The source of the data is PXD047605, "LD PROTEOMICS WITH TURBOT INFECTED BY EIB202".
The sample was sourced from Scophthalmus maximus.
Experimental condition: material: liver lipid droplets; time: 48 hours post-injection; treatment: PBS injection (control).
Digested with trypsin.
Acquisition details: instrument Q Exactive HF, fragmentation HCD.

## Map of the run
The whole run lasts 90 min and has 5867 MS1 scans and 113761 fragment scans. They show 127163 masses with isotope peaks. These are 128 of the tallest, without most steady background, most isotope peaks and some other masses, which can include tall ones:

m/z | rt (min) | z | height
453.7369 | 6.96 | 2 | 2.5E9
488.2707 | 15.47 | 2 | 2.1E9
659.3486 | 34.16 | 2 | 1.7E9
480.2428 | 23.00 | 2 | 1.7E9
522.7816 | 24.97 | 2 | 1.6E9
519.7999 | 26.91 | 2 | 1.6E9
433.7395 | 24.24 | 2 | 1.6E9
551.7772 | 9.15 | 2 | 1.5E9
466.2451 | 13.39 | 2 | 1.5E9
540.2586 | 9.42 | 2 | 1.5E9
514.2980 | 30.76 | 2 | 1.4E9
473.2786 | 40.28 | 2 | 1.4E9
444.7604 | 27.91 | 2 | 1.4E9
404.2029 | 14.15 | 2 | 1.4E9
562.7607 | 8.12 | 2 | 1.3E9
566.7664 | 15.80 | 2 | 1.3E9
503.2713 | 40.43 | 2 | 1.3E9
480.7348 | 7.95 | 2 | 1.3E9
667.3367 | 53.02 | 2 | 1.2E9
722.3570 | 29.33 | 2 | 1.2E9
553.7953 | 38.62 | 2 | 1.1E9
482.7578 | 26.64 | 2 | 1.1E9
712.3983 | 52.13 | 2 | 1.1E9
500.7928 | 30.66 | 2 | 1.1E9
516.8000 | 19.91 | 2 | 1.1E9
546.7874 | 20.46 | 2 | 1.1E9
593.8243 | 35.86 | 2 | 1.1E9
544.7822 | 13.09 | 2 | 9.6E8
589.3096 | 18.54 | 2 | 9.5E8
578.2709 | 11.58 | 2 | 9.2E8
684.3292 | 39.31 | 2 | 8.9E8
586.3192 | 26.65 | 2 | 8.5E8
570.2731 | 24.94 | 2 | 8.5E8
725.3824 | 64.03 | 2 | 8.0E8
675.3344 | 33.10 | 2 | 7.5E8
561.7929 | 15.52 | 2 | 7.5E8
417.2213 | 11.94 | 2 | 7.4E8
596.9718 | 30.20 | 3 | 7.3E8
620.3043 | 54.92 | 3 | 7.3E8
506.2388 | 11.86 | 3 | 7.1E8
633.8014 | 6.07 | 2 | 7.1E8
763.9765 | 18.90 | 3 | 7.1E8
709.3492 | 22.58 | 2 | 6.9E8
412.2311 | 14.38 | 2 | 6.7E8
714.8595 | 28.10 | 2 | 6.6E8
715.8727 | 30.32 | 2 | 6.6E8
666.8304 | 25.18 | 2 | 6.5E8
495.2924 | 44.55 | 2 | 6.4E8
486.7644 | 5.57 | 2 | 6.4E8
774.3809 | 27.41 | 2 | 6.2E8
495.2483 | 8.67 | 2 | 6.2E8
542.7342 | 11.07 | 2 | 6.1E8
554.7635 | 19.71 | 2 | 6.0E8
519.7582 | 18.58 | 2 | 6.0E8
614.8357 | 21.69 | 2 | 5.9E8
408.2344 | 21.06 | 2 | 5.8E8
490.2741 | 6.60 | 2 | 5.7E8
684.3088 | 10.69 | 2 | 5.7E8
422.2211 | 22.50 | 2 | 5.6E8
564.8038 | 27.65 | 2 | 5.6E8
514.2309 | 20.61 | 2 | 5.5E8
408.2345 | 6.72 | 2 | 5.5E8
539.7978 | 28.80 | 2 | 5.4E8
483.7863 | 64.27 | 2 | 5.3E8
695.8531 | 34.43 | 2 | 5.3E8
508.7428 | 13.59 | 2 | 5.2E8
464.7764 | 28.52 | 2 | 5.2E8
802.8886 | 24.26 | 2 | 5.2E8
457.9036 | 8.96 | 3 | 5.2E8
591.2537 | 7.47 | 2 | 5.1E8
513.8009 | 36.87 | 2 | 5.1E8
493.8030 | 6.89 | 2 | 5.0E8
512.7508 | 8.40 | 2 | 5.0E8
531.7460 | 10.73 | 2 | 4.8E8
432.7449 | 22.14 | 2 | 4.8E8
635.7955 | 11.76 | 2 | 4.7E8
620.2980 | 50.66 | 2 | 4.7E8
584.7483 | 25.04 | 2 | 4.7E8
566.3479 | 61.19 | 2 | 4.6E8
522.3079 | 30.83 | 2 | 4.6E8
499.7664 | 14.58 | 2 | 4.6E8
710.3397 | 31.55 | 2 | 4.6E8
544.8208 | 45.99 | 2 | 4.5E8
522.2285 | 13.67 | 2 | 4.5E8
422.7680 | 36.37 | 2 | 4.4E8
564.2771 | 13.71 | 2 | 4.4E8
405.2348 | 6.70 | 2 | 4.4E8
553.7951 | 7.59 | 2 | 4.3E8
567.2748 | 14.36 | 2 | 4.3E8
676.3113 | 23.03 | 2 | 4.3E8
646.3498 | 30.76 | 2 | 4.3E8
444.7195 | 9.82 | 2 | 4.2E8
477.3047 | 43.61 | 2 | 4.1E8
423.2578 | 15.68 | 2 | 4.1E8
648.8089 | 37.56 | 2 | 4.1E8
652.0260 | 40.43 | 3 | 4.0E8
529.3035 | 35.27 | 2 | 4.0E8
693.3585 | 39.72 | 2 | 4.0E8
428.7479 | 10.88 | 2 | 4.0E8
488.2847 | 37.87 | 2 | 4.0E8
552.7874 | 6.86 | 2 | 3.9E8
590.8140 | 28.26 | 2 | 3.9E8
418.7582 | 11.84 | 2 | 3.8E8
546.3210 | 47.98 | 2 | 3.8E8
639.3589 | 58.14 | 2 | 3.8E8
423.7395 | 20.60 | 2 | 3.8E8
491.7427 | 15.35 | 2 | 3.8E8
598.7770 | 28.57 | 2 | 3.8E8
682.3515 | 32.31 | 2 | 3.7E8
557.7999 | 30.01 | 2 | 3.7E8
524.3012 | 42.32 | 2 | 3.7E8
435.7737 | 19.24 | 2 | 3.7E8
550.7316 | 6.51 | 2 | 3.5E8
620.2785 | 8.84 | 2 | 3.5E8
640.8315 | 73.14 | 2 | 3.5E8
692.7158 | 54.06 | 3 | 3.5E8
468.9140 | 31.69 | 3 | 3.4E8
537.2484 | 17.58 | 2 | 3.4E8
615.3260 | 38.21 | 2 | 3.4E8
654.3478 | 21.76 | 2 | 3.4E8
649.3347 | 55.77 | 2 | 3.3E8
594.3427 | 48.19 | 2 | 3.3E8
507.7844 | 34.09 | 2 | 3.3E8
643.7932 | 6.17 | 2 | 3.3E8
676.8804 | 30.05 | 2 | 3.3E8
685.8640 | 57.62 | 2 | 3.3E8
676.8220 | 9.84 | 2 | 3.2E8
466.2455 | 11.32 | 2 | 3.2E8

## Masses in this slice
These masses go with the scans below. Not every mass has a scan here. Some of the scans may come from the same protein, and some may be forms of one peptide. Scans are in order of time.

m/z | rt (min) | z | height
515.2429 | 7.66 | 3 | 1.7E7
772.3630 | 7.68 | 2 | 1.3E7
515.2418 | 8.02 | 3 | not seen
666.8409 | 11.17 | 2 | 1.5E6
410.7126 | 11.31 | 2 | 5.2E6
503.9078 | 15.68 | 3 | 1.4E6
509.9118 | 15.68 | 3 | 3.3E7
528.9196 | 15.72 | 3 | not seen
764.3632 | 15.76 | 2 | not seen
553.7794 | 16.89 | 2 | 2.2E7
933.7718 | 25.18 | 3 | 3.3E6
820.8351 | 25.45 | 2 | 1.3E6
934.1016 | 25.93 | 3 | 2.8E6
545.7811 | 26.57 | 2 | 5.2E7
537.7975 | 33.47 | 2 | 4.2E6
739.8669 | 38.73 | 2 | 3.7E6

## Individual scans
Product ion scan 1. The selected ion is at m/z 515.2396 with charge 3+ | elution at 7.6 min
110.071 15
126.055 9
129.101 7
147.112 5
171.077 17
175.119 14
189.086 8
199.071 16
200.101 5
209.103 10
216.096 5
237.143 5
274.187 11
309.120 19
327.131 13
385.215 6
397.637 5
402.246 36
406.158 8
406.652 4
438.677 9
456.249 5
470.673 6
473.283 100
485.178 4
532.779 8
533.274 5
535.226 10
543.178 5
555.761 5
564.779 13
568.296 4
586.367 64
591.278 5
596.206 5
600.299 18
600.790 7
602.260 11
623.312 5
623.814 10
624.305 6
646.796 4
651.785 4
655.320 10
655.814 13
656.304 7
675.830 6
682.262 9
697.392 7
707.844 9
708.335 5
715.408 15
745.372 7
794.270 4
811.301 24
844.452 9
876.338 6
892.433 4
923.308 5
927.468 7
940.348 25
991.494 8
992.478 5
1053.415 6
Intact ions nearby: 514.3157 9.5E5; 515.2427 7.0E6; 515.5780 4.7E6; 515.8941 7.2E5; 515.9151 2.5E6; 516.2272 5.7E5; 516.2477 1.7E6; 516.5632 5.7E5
Fragment ions: {"175.12": "y1", "274.19": "y2", "402.25": "y3", "473.28": "y4", "237.14": "y4(2+)", "586.37": "y5", "715.41": "y6", "844.45": "y7", "991.49": "y8", "564.78": "y9(2+)", "600.30": "y10(2+)", "707.84": "y12(2+)", "385.22": "y3-NH3", "697.39": "y6-H2O", "532.78": "y9-CH4SO(2+)", "568.30": "y10-CH4SO(2+)", "655.32": "y11-H2O(2+)", "655.81": "y11-NH3(2+)", "199.07": "b2-H2O", "327.13": "b3-H2O", "535.23": "b5-H2O", "682.26": "b6-H2O", "811.30": "b7-H2O", "406.16": "b7-H2O(2+)", "406.65": "b7-NH3(2+)", "940.35": "b8-H2O", "470.67": "b8-H2O(2+)", "189.09": "a2", "200.10": "internal-QA", "209.10": "internal-AH", "216.10": "internal-SQ", "485.18": "internal-AHM[Oxidation]E", "110.07": "imm(H)"}
Best hit: ESQAHM[Oxidation]EELAQVR [very likely, 90%]
Protein: Ribosome binding protein 1a (rrbp1a, A0A8D3AB82)

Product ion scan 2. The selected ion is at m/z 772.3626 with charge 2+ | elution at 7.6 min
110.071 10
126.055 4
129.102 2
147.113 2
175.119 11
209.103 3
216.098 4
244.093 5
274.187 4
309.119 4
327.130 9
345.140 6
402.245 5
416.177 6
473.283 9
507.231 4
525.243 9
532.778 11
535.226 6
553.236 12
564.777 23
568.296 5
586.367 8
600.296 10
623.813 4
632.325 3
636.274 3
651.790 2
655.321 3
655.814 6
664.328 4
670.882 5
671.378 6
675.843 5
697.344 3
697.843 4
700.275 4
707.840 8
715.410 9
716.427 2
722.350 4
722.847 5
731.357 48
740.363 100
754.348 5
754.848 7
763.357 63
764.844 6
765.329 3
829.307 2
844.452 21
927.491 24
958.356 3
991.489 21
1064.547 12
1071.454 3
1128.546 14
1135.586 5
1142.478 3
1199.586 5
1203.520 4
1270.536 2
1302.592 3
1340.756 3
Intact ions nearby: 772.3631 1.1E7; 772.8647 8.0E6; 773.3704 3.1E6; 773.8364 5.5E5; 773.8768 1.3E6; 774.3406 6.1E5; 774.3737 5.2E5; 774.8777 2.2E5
Same neutral mass as scan 1, in a different charge state and at about the same time. Recurring here: scan 1's y4, y5, y6, y7, y8, y9(2+), y10(2+) and y12(2+).
Fragment ions: {"175.12": "y1", "274.19": "y2", "402.25": "y3", "473.28": "y4", "586.37": "y5", "715.41": "y6", "844.45": "y7", "991.49": "y8", "1128.55": "y9", "564.78": "y9(2+)", "1199.59": "y10", "600.30": "y10(2+)", "664.33": "y11(2+)", "707.84": "y12(2+)", "345.14": "b3", "416.18": "b4", "553.24": "b5", "700.28": "b6", "829.31": "b7", "958.36": "b8", "1142.48": "b10", "1270.54": "b11", "927.49": "y8-CH4SO", "1064.55": "y9-CH4SO", "532.78": "y9-CH4SO(2+)", "1135.59": "y10-CH4SO", "568.30": "y10-CH4SO(2+)", "632.33": "y11-CH4SO(2+)", "655.32": "y11-H2O(2+)", "655.81": "y11-NH3(2+)", "675.84": "y12-CH4SO(2+)", "327.13": "b3-H2O", "535.23": "b5-H2O", "636.27": "b6-CH4SO", "525.24": "a5", "740.36": "precursor-CH4SO(2+)", "763.36": "precursor-H2O(2+)", "209.10": "internal-AH", "216.10": "internal-SQ", "110.07": "imm(H)"}
Best hit: ESQAHM[Oxidation]EELAQVR [near certain, 99%]
Protein: Ribosome binding protein 1a (rrbp1a, A0A8D3AB82)

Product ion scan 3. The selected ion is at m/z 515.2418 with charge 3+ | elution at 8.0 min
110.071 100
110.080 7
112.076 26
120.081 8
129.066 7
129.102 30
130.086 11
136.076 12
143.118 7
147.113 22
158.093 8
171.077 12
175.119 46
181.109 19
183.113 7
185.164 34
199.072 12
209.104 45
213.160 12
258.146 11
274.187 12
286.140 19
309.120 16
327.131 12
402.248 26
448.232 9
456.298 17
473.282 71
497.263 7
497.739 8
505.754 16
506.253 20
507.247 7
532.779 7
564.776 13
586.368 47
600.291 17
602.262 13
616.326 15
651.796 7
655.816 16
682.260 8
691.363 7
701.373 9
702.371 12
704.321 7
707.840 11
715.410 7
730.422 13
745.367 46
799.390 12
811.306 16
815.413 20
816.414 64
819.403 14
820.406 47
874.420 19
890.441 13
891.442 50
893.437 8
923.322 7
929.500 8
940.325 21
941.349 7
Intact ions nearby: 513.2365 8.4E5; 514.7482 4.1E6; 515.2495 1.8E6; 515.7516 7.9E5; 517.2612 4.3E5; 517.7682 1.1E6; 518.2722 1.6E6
Same precursor as scan 1 and at about the same time. Recurring here: scan 1's y2, y3, y4, y5, y6, y9(2+), y10(2+) and y12(2+).
Fragment ions: {"175.12": "y1", "274.19": "y2", "402.25": "y3", "473.28": "y4", "586.37": "y5", "715.41": "y6", "564.78": "y9(2+)", "600.29": "y10(2+)", "707.84": "y12(2+)", "158.09": "y1-NH3", "532.78": "y9-CH4SO(2+)", "655.82": "y11-NH3(2+)", "199.07": "b2-H2O", "327.13": "b3-H2O", "682.26": "b6-H2O", "811.31": "b7-H2O", "110.07": "imm(H)"}
Best hit: ESQAHM[Oxidation]EELAQVR [near certain, 99%]
Protein: Ribosome binding protein 1a (rrbp1a, A0A8D3AB82)

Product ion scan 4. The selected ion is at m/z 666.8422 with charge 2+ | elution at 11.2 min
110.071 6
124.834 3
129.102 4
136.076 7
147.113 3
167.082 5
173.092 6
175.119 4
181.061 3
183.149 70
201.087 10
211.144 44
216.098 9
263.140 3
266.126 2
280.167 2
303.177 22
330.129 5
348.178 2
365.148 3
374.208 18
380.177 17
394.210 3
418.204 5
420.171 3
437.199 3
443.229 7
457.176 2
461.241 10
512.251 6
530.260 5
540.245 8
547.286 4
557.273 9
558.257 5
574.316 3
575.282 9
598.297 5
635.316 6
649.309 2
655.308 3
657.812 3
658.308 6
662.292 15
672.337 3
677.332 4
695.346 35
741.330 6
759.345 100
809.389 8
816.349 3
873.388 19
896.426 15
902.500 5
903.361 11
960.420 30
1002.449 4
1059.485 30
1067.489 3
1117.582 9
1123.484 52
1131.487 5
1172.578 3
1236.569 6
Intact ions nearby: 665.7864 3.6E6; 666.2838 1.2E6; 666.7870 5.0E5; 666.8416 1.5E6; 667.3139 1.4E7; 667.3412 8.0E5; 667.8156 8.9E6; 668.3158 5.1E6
Fragment ions: no assignments
Best hit: unassigned

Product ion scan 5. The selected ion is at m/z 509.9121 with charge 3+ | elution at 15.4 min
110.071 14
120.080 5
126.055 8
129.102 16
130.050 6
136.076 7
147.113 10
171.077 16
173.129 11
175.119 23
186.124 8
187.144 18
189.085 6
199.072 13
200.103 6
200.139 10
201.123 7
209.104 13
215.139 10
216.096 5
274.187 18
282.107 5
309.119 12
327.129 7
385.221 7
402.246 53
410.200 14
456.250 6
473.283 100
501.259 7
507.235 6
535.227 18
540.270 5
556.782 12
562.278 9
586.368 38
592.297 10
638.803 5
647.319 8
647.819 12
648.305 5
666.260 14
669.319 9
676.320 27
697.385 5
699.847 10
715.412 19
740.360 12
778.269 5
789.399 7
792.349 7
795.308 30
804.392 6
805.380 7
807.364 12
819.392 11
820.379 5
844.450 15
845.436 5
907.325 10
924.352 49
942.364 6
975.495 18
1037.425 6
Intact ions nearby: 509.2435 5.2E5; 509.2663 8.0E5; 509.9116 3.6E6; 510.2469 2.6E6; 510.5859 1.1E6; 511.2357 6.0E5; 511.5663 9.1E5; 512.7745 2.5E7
Compared with scan 1, this peptide measures about 15.98 Da lighter. Shared peaks include scan 1's y1, y2, y3, y4, y5, y6 and y7. Shifted by that mass, divided by the ion's charge: scan 1's y8 to 975.50, y9(2+) to 556.78, y10(2+) to 592.30, y12(2+) to 699.85.
Fragment ions: {"175.12": "y1", "274.19": "y2", "402.25": "y3", "473.28": "y4", "586.37": "y5", "715.41": "y6", "844.45": "y7", "975.50": "y8", "556.78": "y9(2+)", "592.30": "y10(2+)", "699.85": "y12(2+)", "942.36": "b8", "385.22": "y3-NH3", "647.32": "y11-H2O(2+)", "647.82": "y11-NH3(2+)", "199.07": "b2-H2O", "327.13": "b3-H2O", "535.23": "b5-H2O", "666.26": "b6-H2O", "795.31": "b7-H2O", "924.35": "b8-H2O", "189.09": "a2", "200.10": "internal-QA", "209.10": "internal-AH", "216.10": "internal-SQ", "110.07": "imm(H)"}
Best hit: ESQAHMEELAQVR [near certain, 99%]
Protein: Ribosome binding protein 1a (rrbp1a, A0A8D3AB82)

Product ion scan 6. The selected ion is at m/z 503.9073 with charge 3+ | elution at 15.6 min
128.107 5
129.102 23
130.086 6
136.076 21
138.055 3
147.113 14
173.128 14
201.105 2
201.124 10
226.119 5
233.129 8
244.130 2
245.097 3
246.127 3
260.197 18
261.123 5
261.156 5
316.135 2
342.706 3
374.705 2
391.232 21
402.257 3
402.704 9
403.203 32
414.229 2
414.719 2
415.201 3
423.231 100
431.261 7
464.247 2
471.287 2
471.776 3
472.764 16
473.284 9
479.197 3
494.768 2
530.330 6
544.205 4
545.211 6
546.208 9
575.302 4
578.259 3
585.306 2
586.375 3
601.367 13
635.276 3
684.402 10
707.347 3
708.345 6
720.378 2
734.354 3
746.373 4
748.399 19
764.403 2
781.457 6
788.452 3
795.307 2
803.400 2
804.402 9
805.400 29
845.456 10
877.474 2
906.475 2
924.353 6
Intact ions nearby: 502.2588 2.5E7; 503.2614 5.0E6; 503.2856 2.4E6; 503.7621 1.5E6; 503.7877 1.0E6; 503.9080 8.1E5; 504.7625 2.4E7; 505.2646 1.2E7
Fragment ions: no assignments
Best hit: unknown

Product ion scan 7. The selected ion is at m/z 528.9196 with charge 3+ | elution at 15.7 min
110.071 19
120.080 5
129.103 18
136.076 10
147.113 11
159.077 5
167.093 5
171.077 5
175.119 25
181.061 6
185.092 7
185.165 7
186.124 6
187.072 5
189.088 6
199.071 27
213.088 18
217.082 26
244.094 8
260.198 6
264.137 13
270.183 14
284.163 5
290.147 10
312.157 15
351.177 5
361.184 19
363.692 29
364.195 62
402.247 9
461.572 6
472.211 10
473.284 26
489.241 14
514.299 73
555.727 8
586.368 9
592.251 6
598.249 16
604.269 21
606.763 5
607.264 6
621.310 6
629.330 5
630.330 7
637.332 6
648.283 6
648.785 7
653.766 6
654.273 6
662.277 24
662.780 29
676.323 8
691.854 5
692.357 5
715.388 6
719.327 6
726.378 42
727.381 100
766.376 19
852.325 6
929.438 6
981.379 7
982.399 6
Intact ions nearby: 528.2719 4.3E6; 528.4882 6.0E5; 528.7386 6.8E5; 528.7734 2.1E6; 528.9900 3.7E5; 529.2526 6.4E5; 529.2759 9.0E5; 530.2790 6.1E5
Fragment ions: {"175.12": "y1", "402.25": "y3", "473.28": "y4", "586.37": "y5", "217.08": "b2", "592.25": "b10(2+)", "676.32": "y11-NH3(2+)", "199.07": "b2-H2O", "852.33": "b7-H2O", "981.38": "b8-H2O", "189.09": "a2", "110.07": "imm(H)"}
Best hit: ESQAH[Carbamidomethyl]MEELAQVR [long shot, 25%] / none of these [likely, 75%]
Protein: Ribosome binding protein 1a (rrbp1a, A0A8D3AB82), if the peptide is right

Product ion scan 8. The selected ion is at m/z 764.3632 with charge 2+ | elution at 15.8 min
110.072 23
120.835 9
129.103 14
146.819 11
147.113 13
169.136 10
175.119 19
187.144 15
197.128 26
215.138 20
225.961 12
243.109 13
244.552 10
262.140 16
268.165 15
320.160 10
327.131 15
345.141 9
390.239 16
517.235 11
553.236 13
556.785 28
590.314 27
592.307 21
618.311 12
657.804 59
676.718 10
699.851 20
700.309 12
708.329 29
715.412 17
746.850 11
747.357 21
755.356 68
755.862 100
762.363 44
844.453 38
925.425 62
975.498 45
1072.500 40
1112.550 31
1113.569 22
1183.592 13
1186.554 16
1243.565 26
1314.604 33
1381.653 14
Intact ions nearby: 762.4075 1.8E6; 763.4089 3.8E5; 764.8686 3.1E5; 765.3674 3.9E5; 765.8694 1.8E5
Same neutral mass as scan 5, in a different charge state and at about the same time. Shared peaks include that scan's y1, y6, y7, y8, y9(2+), y10(2+) and y12(2+).
Fragment ions: {"175.12": "y1", "715.41": "y6", "844.45": "y7", "975.50": "y8", "1112.55": "y9", "556.79": "y9(2+)", "1183.59": "y10", "592.31": "y10(2+)", "699.85": "y12(2+)", "345.14": "b3", "553.24": "b5", "1381.65": "y12-NH3", "327.13": "b3-H2O", "755.36": "precursor-H2O(2+)", "755.86": "precursor-NH3(2+)", "110.07": "imm(H)"}
Best hit: ESQAHMEELAQVR [near certain, 99%]
Protein: Ribosome binding protein 1a (rrbp1a, A0A8D3AB82)

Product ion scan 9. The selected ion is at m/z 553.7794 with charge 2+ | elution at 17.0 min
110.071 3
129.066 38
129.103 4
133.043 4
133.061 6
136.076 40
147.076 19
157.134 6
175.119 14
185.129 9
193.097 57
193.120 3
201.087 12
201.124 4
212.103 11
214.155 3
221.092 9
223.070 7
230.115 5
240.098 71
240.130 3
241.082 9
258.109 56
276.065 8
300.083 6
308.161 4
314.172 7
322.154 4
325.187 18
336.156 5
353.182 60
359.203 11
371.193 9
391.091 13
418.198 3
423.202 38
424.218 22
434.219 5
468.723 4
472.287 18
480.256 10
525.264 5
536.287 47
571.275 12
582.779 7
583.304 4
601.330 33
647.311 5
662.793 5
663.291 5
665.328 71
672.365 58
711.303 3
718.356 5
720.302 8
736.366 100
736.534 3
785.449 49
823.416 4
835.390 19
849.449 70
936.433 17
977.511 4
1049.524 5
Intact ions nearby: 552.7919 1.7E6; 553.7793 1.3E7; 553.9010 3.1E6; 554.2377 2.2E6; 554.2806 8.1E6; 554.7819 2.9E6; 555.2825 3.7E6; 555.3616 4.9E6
Fragment ions: {"175.12": "y1", "322.15": "y2", "423.20": "y3", "536.29": "y4", "665.33": "y5", "736.37": "y6", "849.45": "y7", "977.51": "y8", "258.11": "b2", "371.19": "b3", "571.28": "b5", "359.20": "y3-CH4SO", "472.29": "y4-CH4SO", "601.33": "y5-CH4SO", "672.37": "y6-CH4SO", "718.36": "y6-H2O", "785.45": "y7-CH4SO", "480.26": "y8-H2O(2+)", "240.10": "b2-H2O", "241.08": "b2-NH3", "353.18": "b3-H2O", "424.22": "b4-H2O", "230.12": "a2", "157.13": "internal-LA-CO", "185.13": "internal-LA", "201.09": "internal-AE", "314.17": "internal-LAE"}
Best hit: EQLAEITM[Oxidation]R [near certain, 99%]
Protein: Ribosome binding protein 1a (rrbp1a, A0A8D3AB82)

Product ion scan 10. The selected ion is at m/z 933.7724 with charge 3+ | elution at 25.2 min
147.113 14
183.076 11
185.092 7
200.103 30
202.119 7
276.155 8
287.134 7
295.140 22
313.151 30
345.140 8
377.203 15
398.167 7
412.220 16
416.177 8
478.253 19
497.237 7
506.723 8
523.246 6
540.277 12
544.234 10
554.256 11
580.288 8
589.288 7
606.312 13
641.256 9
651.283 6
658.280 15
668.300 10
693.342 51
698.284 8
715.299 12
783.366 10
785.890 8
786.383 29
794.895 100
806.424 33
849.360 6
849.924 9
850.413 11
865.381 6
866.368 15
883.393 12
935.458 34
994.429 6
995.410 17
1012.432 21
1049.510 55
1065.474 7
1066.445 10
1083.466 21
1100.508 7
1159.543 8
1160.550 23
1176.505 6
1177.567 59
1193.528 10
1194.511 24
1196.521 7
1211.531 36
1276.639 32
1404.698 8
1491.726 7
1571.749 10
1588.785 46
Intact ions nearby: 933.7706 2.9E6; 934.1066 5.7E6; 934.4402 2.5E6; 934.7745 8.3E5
Fragment ions: {"147.11": "y1", "276.16": "y2", "377.20": "y3", "478.25": "y4", "606.31": "y5", "693.34": "y6", "806.42": "y7", "935.46": "y8", "1049.51": "y9", "1177.57": "y10", "589.29": "y10(2+)", "1276.64": "y11", "1404.70": "y12", "1491.73": "y13", "1588.79": "y14", "794.90": "y14(2+)", "200.10": "b2", "287.13": "b3", "416.18": "b4", "544.23": "b5", "658.28": "b6", "715.30": "b7", "883.39": "b9", "1012.43": "b10", "1083.47": "b11", "1211.53": "b12", "295.14": "y5-NH3(2+)", "1160.55": "y10-NH3", "580.29": "y10-H2O(2+)", "1571.75": "y14-NH3", "785.89": "y14-H2O(2+)", "786.38": "y14-NH3(2+)", "849.92": "y15-H2O(2+)", "850.41": "y15-NH3(2+)", "183.08": "b2-NH3", "398.17": "b4-H2O", "641.26": "b6-NH3", "865.38": "b9-H2O", "866.37": "b9-NH3", "994.43": "b10-H2O", "995.41": "b10-NH3", "1066.45": "b11-NH3", "1193.53": "b12-H2O", "1194.51": "b12-NH3", "185.09": "internal-PS", "313.15": "internal-QPS", "345.14": "internal-QSE", "412.22": "internal-PSQV", "497.24": "internal-PAEAQ", "540.28": "internal-PSQVQ"}
Best hit: AQSEQNGPAEAQPSQVQNELSQTTEK [near certain, 99%]
Protein: Ribosome binding protein 1a (rrbp1a, A0A8D3AB82)

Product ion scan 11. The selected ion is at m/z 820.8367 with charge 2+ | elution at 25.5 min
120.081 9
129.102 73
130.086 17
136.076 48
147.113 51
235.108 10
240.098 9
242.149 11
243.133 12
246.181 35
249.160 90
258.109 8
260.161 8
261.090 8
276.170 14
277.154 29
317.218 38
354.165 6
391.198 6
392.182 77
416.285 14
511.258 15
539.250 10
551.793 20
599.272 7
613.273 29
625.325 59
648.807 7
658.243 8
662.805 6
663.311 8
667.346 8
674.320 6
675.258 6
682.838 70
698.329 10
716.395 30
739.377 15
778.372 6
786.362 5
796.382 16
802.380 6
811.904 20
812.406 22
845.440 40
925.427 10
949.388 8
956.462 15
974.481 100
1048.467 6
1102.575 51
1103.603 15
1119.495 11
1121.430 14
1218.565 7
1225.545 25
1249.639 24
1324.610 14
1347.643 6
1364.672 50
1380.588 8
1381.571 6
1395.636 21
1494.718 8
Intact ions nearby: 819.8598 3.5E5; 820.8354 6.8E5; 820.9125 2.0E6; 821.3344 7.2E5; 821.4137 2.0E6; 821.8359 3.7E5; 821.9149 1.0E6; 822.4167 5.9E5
Fragment ions: {"260.16": "y2", "675.26": "b6", "1121.43": "b10", "242.15": "y2-H2O", "243.13": "y2-NH3", "949.39": "y8-NH3", "658.24": "b6-NH3"}
Best hit: QSDSQETSEEMEQL [toss-up, 60%] / none of these [toss-up, 40%]
Protein: Ribosome binding protein 1a (rrbp1a, A0A8D3AB82), if the peptide is right

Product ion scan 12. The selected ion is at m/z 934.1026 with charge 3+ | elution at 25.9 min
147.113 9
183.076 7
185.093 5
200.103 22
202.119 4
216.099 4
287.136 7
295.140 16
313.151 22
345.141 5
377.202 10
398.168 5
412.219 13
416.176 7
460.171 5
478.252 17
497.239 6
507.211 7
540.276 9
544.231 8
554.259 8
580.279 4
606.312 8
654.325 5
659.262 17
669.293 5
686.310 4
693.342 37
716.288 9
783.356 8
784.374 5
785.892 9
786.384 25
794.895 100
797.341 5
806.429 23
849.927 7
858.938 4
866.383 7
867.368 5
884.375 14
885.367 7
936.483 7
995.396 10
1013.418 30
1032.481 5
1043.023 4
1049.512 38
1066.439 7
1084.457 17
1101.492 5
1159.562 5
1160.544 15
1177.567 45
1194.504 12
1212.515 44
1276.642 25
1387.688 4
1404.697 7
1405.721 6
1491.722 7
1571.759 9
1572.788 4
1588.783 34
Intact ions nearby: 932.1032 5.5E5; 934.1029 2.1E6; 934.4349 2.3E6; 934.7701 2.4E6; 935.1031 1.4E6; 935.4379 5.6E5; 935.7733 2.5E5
Relative to scan 10, the neutral mass is about 0.99 Da heavier. The peaks in common include scan 10's y7, y9, y10, y11, y12, y13, y14 and y14(2+). Moved by the same mass: that scan's b6 to 659.26, b7 to 716.29, b9 to 884.38, b10 to 1013.42, b11 to 1084.46.
Fragment ions: {"147.11": "y1", "377.20": "y3", "478.25": "y4", "606.31": "y5", "693.34": "y6", "806.43": "y7", "1049.51": "y9", "1177.57": "y10", "1276.64": "y11", "1404.70": "y12", "1491.72": "y13", "1588.78": "y14", "794.90": "y14(2+)", "1043.02": "y19(2+)", "200.10": "b2", "287.14": "b3", "416.18": "b4", "544.23": "b5", "659.26": "b6", "716.29": "b7", "884.38": "b9", "1013.42": "b10", "1084.46": "b11", "1212.52": "b12", "1032.48": "y9-NH3", "1159.56": "y10-H2O", "1160.54": "y10-NH3", "580.28": "y10-H2O(2+)", "1387.69": "y12-NH3", "1571.76": "y14-NH3", "785.89": "y14-H2O(2+)", "786.38": "y14-NH3(2+)", "849.93": "y15-H2O(2+)", "183.08": "b2-NH3", "398.17": "b4-H2O", "995.40": "b10-H2O", "1066.44": "b11-H2O", "1194.50": "b12-H2O", "185.09": "internal-PS", "216.10": "internal-QS", "295.14": "internal-QPS-H2O", "313.15": "internal-QPS", "345.14": "internal-QSE", "412.22": "internal-PSQV", "460.17": "internal-SEQN[Deamidated]", "497.24": "internal-PAEAQ", "540.28": "internal-PSQVQ", "654.33": "internal-PSQVQN"}
Best hit: AQSEQN[Deamidated]GPAEAQPSQVQNELSQTTEK [near certain, 99%]
Protein: Ribosome binding protein 1a (rrbp1a, A0A8D3AB82)

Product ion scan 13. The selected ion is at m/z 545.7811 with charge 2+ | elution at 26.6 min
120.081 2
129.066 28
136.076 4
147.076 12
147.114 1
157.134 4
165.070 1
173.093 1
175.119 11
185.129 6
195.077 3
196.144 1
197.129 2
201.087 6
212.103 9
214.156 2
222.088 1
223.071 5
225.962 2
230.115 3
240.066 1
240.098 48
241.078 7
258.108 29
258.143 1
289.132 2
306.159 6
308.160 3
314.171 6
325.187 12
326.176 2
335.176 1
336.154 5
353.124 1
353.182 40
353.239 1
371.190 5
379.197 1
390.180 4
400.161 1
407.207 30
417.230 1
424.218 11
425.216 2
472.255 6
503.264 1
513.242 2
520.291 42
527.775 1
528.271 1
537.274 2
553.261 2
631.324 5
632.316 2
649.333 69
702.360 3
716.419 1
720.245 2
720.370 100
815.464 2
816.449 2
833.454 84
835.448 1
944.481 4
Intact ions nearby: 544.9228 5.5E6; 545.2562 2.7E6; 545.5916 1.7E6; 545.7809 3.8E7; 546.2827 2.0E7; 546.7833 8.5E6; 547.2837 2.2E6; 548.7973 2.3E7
Relative to scan 9, the neutral mass is about 16.00 Da lighter. The peaks in common include that scan's b2, b3 and y1. Shifted by that mass: scan 9's y2 to 306.16, y3 to 407.21, y4 to 520.29, y5 to 649.33, y6 to 720.37.
Fragment ions: {"175.12": "y1", "306.16": "y2", "407.21": "y3", "520.29": "y4", "649.33": "y5", "720.37": "y6", "833.45": "y7", "417.23": "y7(2+)", "258.11": "b2", "371.19": "b3", "289.13": "y2-NH3", "390.18": "y3-NH3", "503.26": "y4-NH3", "631.32": "y5-H2O", "702.36": "y6-H2O", "944.48": "y8-NH3", "472.26": "y8-H2O(2+)", "240.10": "b2-H2O", "353.18": "b3-H2O", "424.22": "b4-H2O", "553.26": "b5-H2O", "230.12": "a2", "537.27": "precursor-NH3(2+)", "157.13": "internal-LA-CO", "173.09": "internal-AE-CO", "185.13": "internal-LA", "201.09": "internal-AE", "314.17": "internal-LAE"}
Best hit: EQLAEITMR [near certain, 99%]
Protein: Ribosome binding protein 1a (rrbp1a, A0A8D3AB82)

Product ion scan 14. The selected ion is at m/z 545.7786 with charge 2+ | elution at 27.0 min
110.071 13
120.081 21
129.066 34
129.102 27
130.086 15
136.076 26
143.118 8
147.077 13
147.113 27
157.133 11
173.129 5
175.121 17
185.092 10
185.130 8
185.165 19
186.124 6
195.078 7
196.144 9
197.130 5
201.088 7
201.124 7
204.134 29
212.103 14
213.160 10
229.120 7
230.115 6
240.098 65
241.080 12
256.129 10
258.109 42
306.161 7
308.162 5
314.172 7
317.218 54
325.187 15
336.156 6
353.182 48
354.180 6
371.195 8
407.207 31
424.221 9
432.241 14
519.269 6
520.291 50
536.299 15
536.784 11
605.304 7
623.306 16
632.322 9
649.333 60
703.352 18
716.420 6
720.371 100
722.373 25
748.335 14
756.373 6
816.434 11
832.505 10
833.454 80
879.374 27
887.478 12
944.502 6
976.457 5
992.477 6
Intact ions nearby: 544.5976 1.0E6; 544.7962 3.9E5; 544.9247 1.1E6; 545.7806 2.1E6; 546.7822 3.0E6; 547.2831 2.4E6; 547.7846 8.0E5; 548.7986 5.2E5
The same precursor as scan 13 and at about the same time. The peaks in common include that scan's b3, y1, y2, y3, y4, y5, y6 and y7.
Fragment ions: {"175.12": "y1", "306.16": "y2", "407.21": "y3", "520.29": "y4", "649.33": "y5", "720.37": "y6", "833.45": "y7", "258.11": "b2", "371.20": "b3", "816.43": "y7-NH3", "240.10": "b2-H2O", "241.08": "b2-NH3", "353.18": "b3-H2O", "424.22": "b4-H2O", "230.12": "a2", "157.13": "internal-LA-CO", "185.13": "internal-LA", "201.09": "internal-AE", "314.17": "internal-LAE"}
Best hit: EQLAEITMR [very likely, 90%]
Protein: Ribosome binding protein 1a (rrbp1a, A0A8D3AB82)

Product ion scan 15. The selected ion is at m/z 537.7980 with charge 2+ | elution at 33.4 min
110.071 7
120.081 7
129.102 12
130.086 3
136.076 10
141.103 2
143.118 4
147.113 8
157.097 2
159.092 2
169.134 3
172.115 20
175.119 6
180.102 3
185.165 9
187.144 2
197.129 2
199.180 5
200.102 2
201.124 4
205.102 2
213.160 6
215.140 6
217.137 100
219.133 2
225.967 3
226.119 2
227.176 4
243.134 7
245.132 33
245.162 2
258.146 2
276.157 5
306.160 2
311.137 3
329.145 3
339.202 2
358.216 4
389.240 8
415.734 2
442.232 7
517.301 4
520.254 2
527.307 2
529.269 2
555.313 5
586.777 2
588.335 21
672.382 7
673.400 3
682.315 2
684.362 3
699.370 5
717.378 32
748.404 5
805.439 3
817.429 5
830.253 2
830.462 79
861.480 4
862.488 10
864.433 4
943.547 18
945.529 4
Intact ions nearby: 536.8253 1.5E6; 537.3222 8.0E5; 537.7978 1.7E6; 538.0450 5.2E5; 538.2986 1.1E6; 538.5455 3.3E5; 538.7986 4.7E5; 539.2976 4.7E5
Fragment ions: {"147.11": "y1", "276.16": "y2", "389.24": "y3", "517.30": "y4", "588.34": "y5", "717.38": "y6", "830.46": "y7", "415.73": "y7(2+)", "943.55": "y8", "245.13": "b2", "358.22": "b3", "129.10": "y1-H2O", "130.09": "y1-NH3", "258.15": "y2-H2O", "699.37": "y6-H2O", "217.14": "a2", "199.18": "internal-LL-CO", "200.10": "internal-AQ", "215.14": "internal-LE-CO", "227.18": "internal-LL", "243.13": "internal-LE", "311.14": "internal-EAQ-H2O", "329.15": "internal-EAQ", "442.23": "internal-LEAQ"}
Best hit: MLLEAQLEK [near certain, 99%]
Protein: Ribosome binding protein 1a (rrbp1a, A0A8D3AB82)

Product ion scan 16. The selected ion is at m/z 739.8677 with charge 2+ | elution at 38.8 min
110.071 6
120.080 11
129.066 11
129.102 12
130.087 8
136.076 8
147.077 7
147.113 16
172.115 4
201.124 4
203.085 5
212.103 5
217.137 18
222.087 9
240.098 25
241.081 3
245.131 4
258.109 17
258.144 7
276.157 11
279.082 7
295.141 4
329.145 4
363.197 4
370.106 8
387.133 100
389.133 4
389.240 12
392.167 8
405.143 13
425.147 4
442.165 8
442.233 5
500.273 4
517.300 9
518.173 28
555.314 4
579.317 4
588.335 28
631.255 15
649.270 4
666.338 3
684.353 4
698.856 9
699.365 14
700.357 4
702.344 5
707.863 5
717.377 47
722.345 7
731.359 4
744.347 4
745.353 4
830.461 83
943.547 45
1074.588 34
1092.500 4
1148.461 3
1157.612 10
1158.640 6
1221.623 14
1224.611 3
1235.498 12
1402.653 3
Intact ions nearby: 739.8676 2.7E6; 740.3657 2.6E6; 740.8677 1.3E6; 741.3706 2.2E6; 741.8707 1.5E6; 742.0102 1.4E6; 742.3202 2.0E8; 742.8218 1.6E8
Relative to scan 15, this peptide measures about 404.14 Da heavier. Shared peaks include scan 15's y1, y2, y3, y4, y5, y6, y7 and y8. Shifted by that mass: that scan's b2 to 649.27 (b5 here).
Fragment ions: {"147.11": "y1", "276.16": "y2", "389.24": "y3", "517.30": "y4", "588.34": "y5", "717.38": "y6", "830.46": "y7", "943.55": "y8", "1074.59": "y9", "1221.62": "y10", "258.11": "b2", "405.14": "b3", "649.27": "b5", "129.10": "y1-H2O", "130.09": "y1-NH3", "258.14": "y2-H2O", "500.27": "y4-NH3", "699.37": "y6-H2O", "700.36": "y6-NH3", "666.34": "y11-H2O(2+)", "240.10": "b2-H2O", "241.08": "b2-NH3", "387.13": "b3-H2O", "518.17": "b4-H2O", "631.26": "b5-H2O", "744.35": "b6-H2O", "707.86": "precursor-CH4SO(2+)", "731.36": "precursor-NH3(2+)", "217.14": "internal-ML-CO", "245.13": "internal-ML", "279.08": "internal-M[Oxidation]M", "329.15": "internal-EAQ", "392.17": "internal-M[Oxidation]ML", "442.23": "internal-LEAQ"}
Best hit: EQM[Oxidation]MLLEAQLEK [near certain, 99%]
Protein: Ribosome binding protein 1a (rrbp1a, A0A8D3AB82)

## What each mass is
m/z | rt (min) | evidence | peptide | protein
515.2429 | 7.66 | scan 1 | ESQAHM[Oxidation]EELAQVR | rrbp1a
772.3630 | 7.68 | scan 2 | ESQAHM[Oxidation]EELAQVR | rrbp1a
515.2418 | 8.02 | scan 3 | ESQAHM[Oxidation]EELAQVR | rrbp1a
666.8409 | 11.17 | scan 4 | unassigned | -
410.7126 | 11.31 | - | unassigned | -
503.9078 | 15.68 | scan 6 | unassigned | -
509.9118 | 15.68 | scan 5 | ESQAHMEELAQVR | rrbp1a
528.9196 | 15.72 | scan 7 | ESQAH[Carbamidomethyl]MEELAQVR (only a guess) | rrbp1a, if the peptide is right
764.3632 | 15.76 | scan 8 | ESQAHMEELAQVR | rrbp1a
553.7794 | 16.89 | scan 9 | EQLAEITM[Oxidation]R | rrbp1a
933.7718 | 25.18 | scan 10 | AQSEQNGPAEAQPSQVQNELSQTTEK | rrbp1a
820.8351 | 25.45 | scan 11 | QSDSQETSEEMEQL (uncertain) | rrbp1a, if the peptide is right
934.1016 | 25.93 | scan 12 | AQSEQN[Deamidated]GPAEAQPSQVQNELSQTTEK | rrbp1a
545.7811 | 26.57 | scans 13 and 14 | EQLAEITMR | rrbp1a
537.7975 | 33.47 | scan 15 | MLLEAQLEK | rrbp1a
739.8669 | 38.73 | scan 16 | EQM[Oxidation]MLLEAQLEK | rrbp1a

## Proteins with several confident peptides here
- Scans 1, 2, 3, 5, 8, 9, 10, 12, 13, 14, 15 and 16: 5 peptides of Ribosome binding protein 1a (rrbp1a, A0A8D3AB82). These scans cover residues 945-956 and 987-1034 of its 1144 residues. Scans 7 and 11 may belong here too.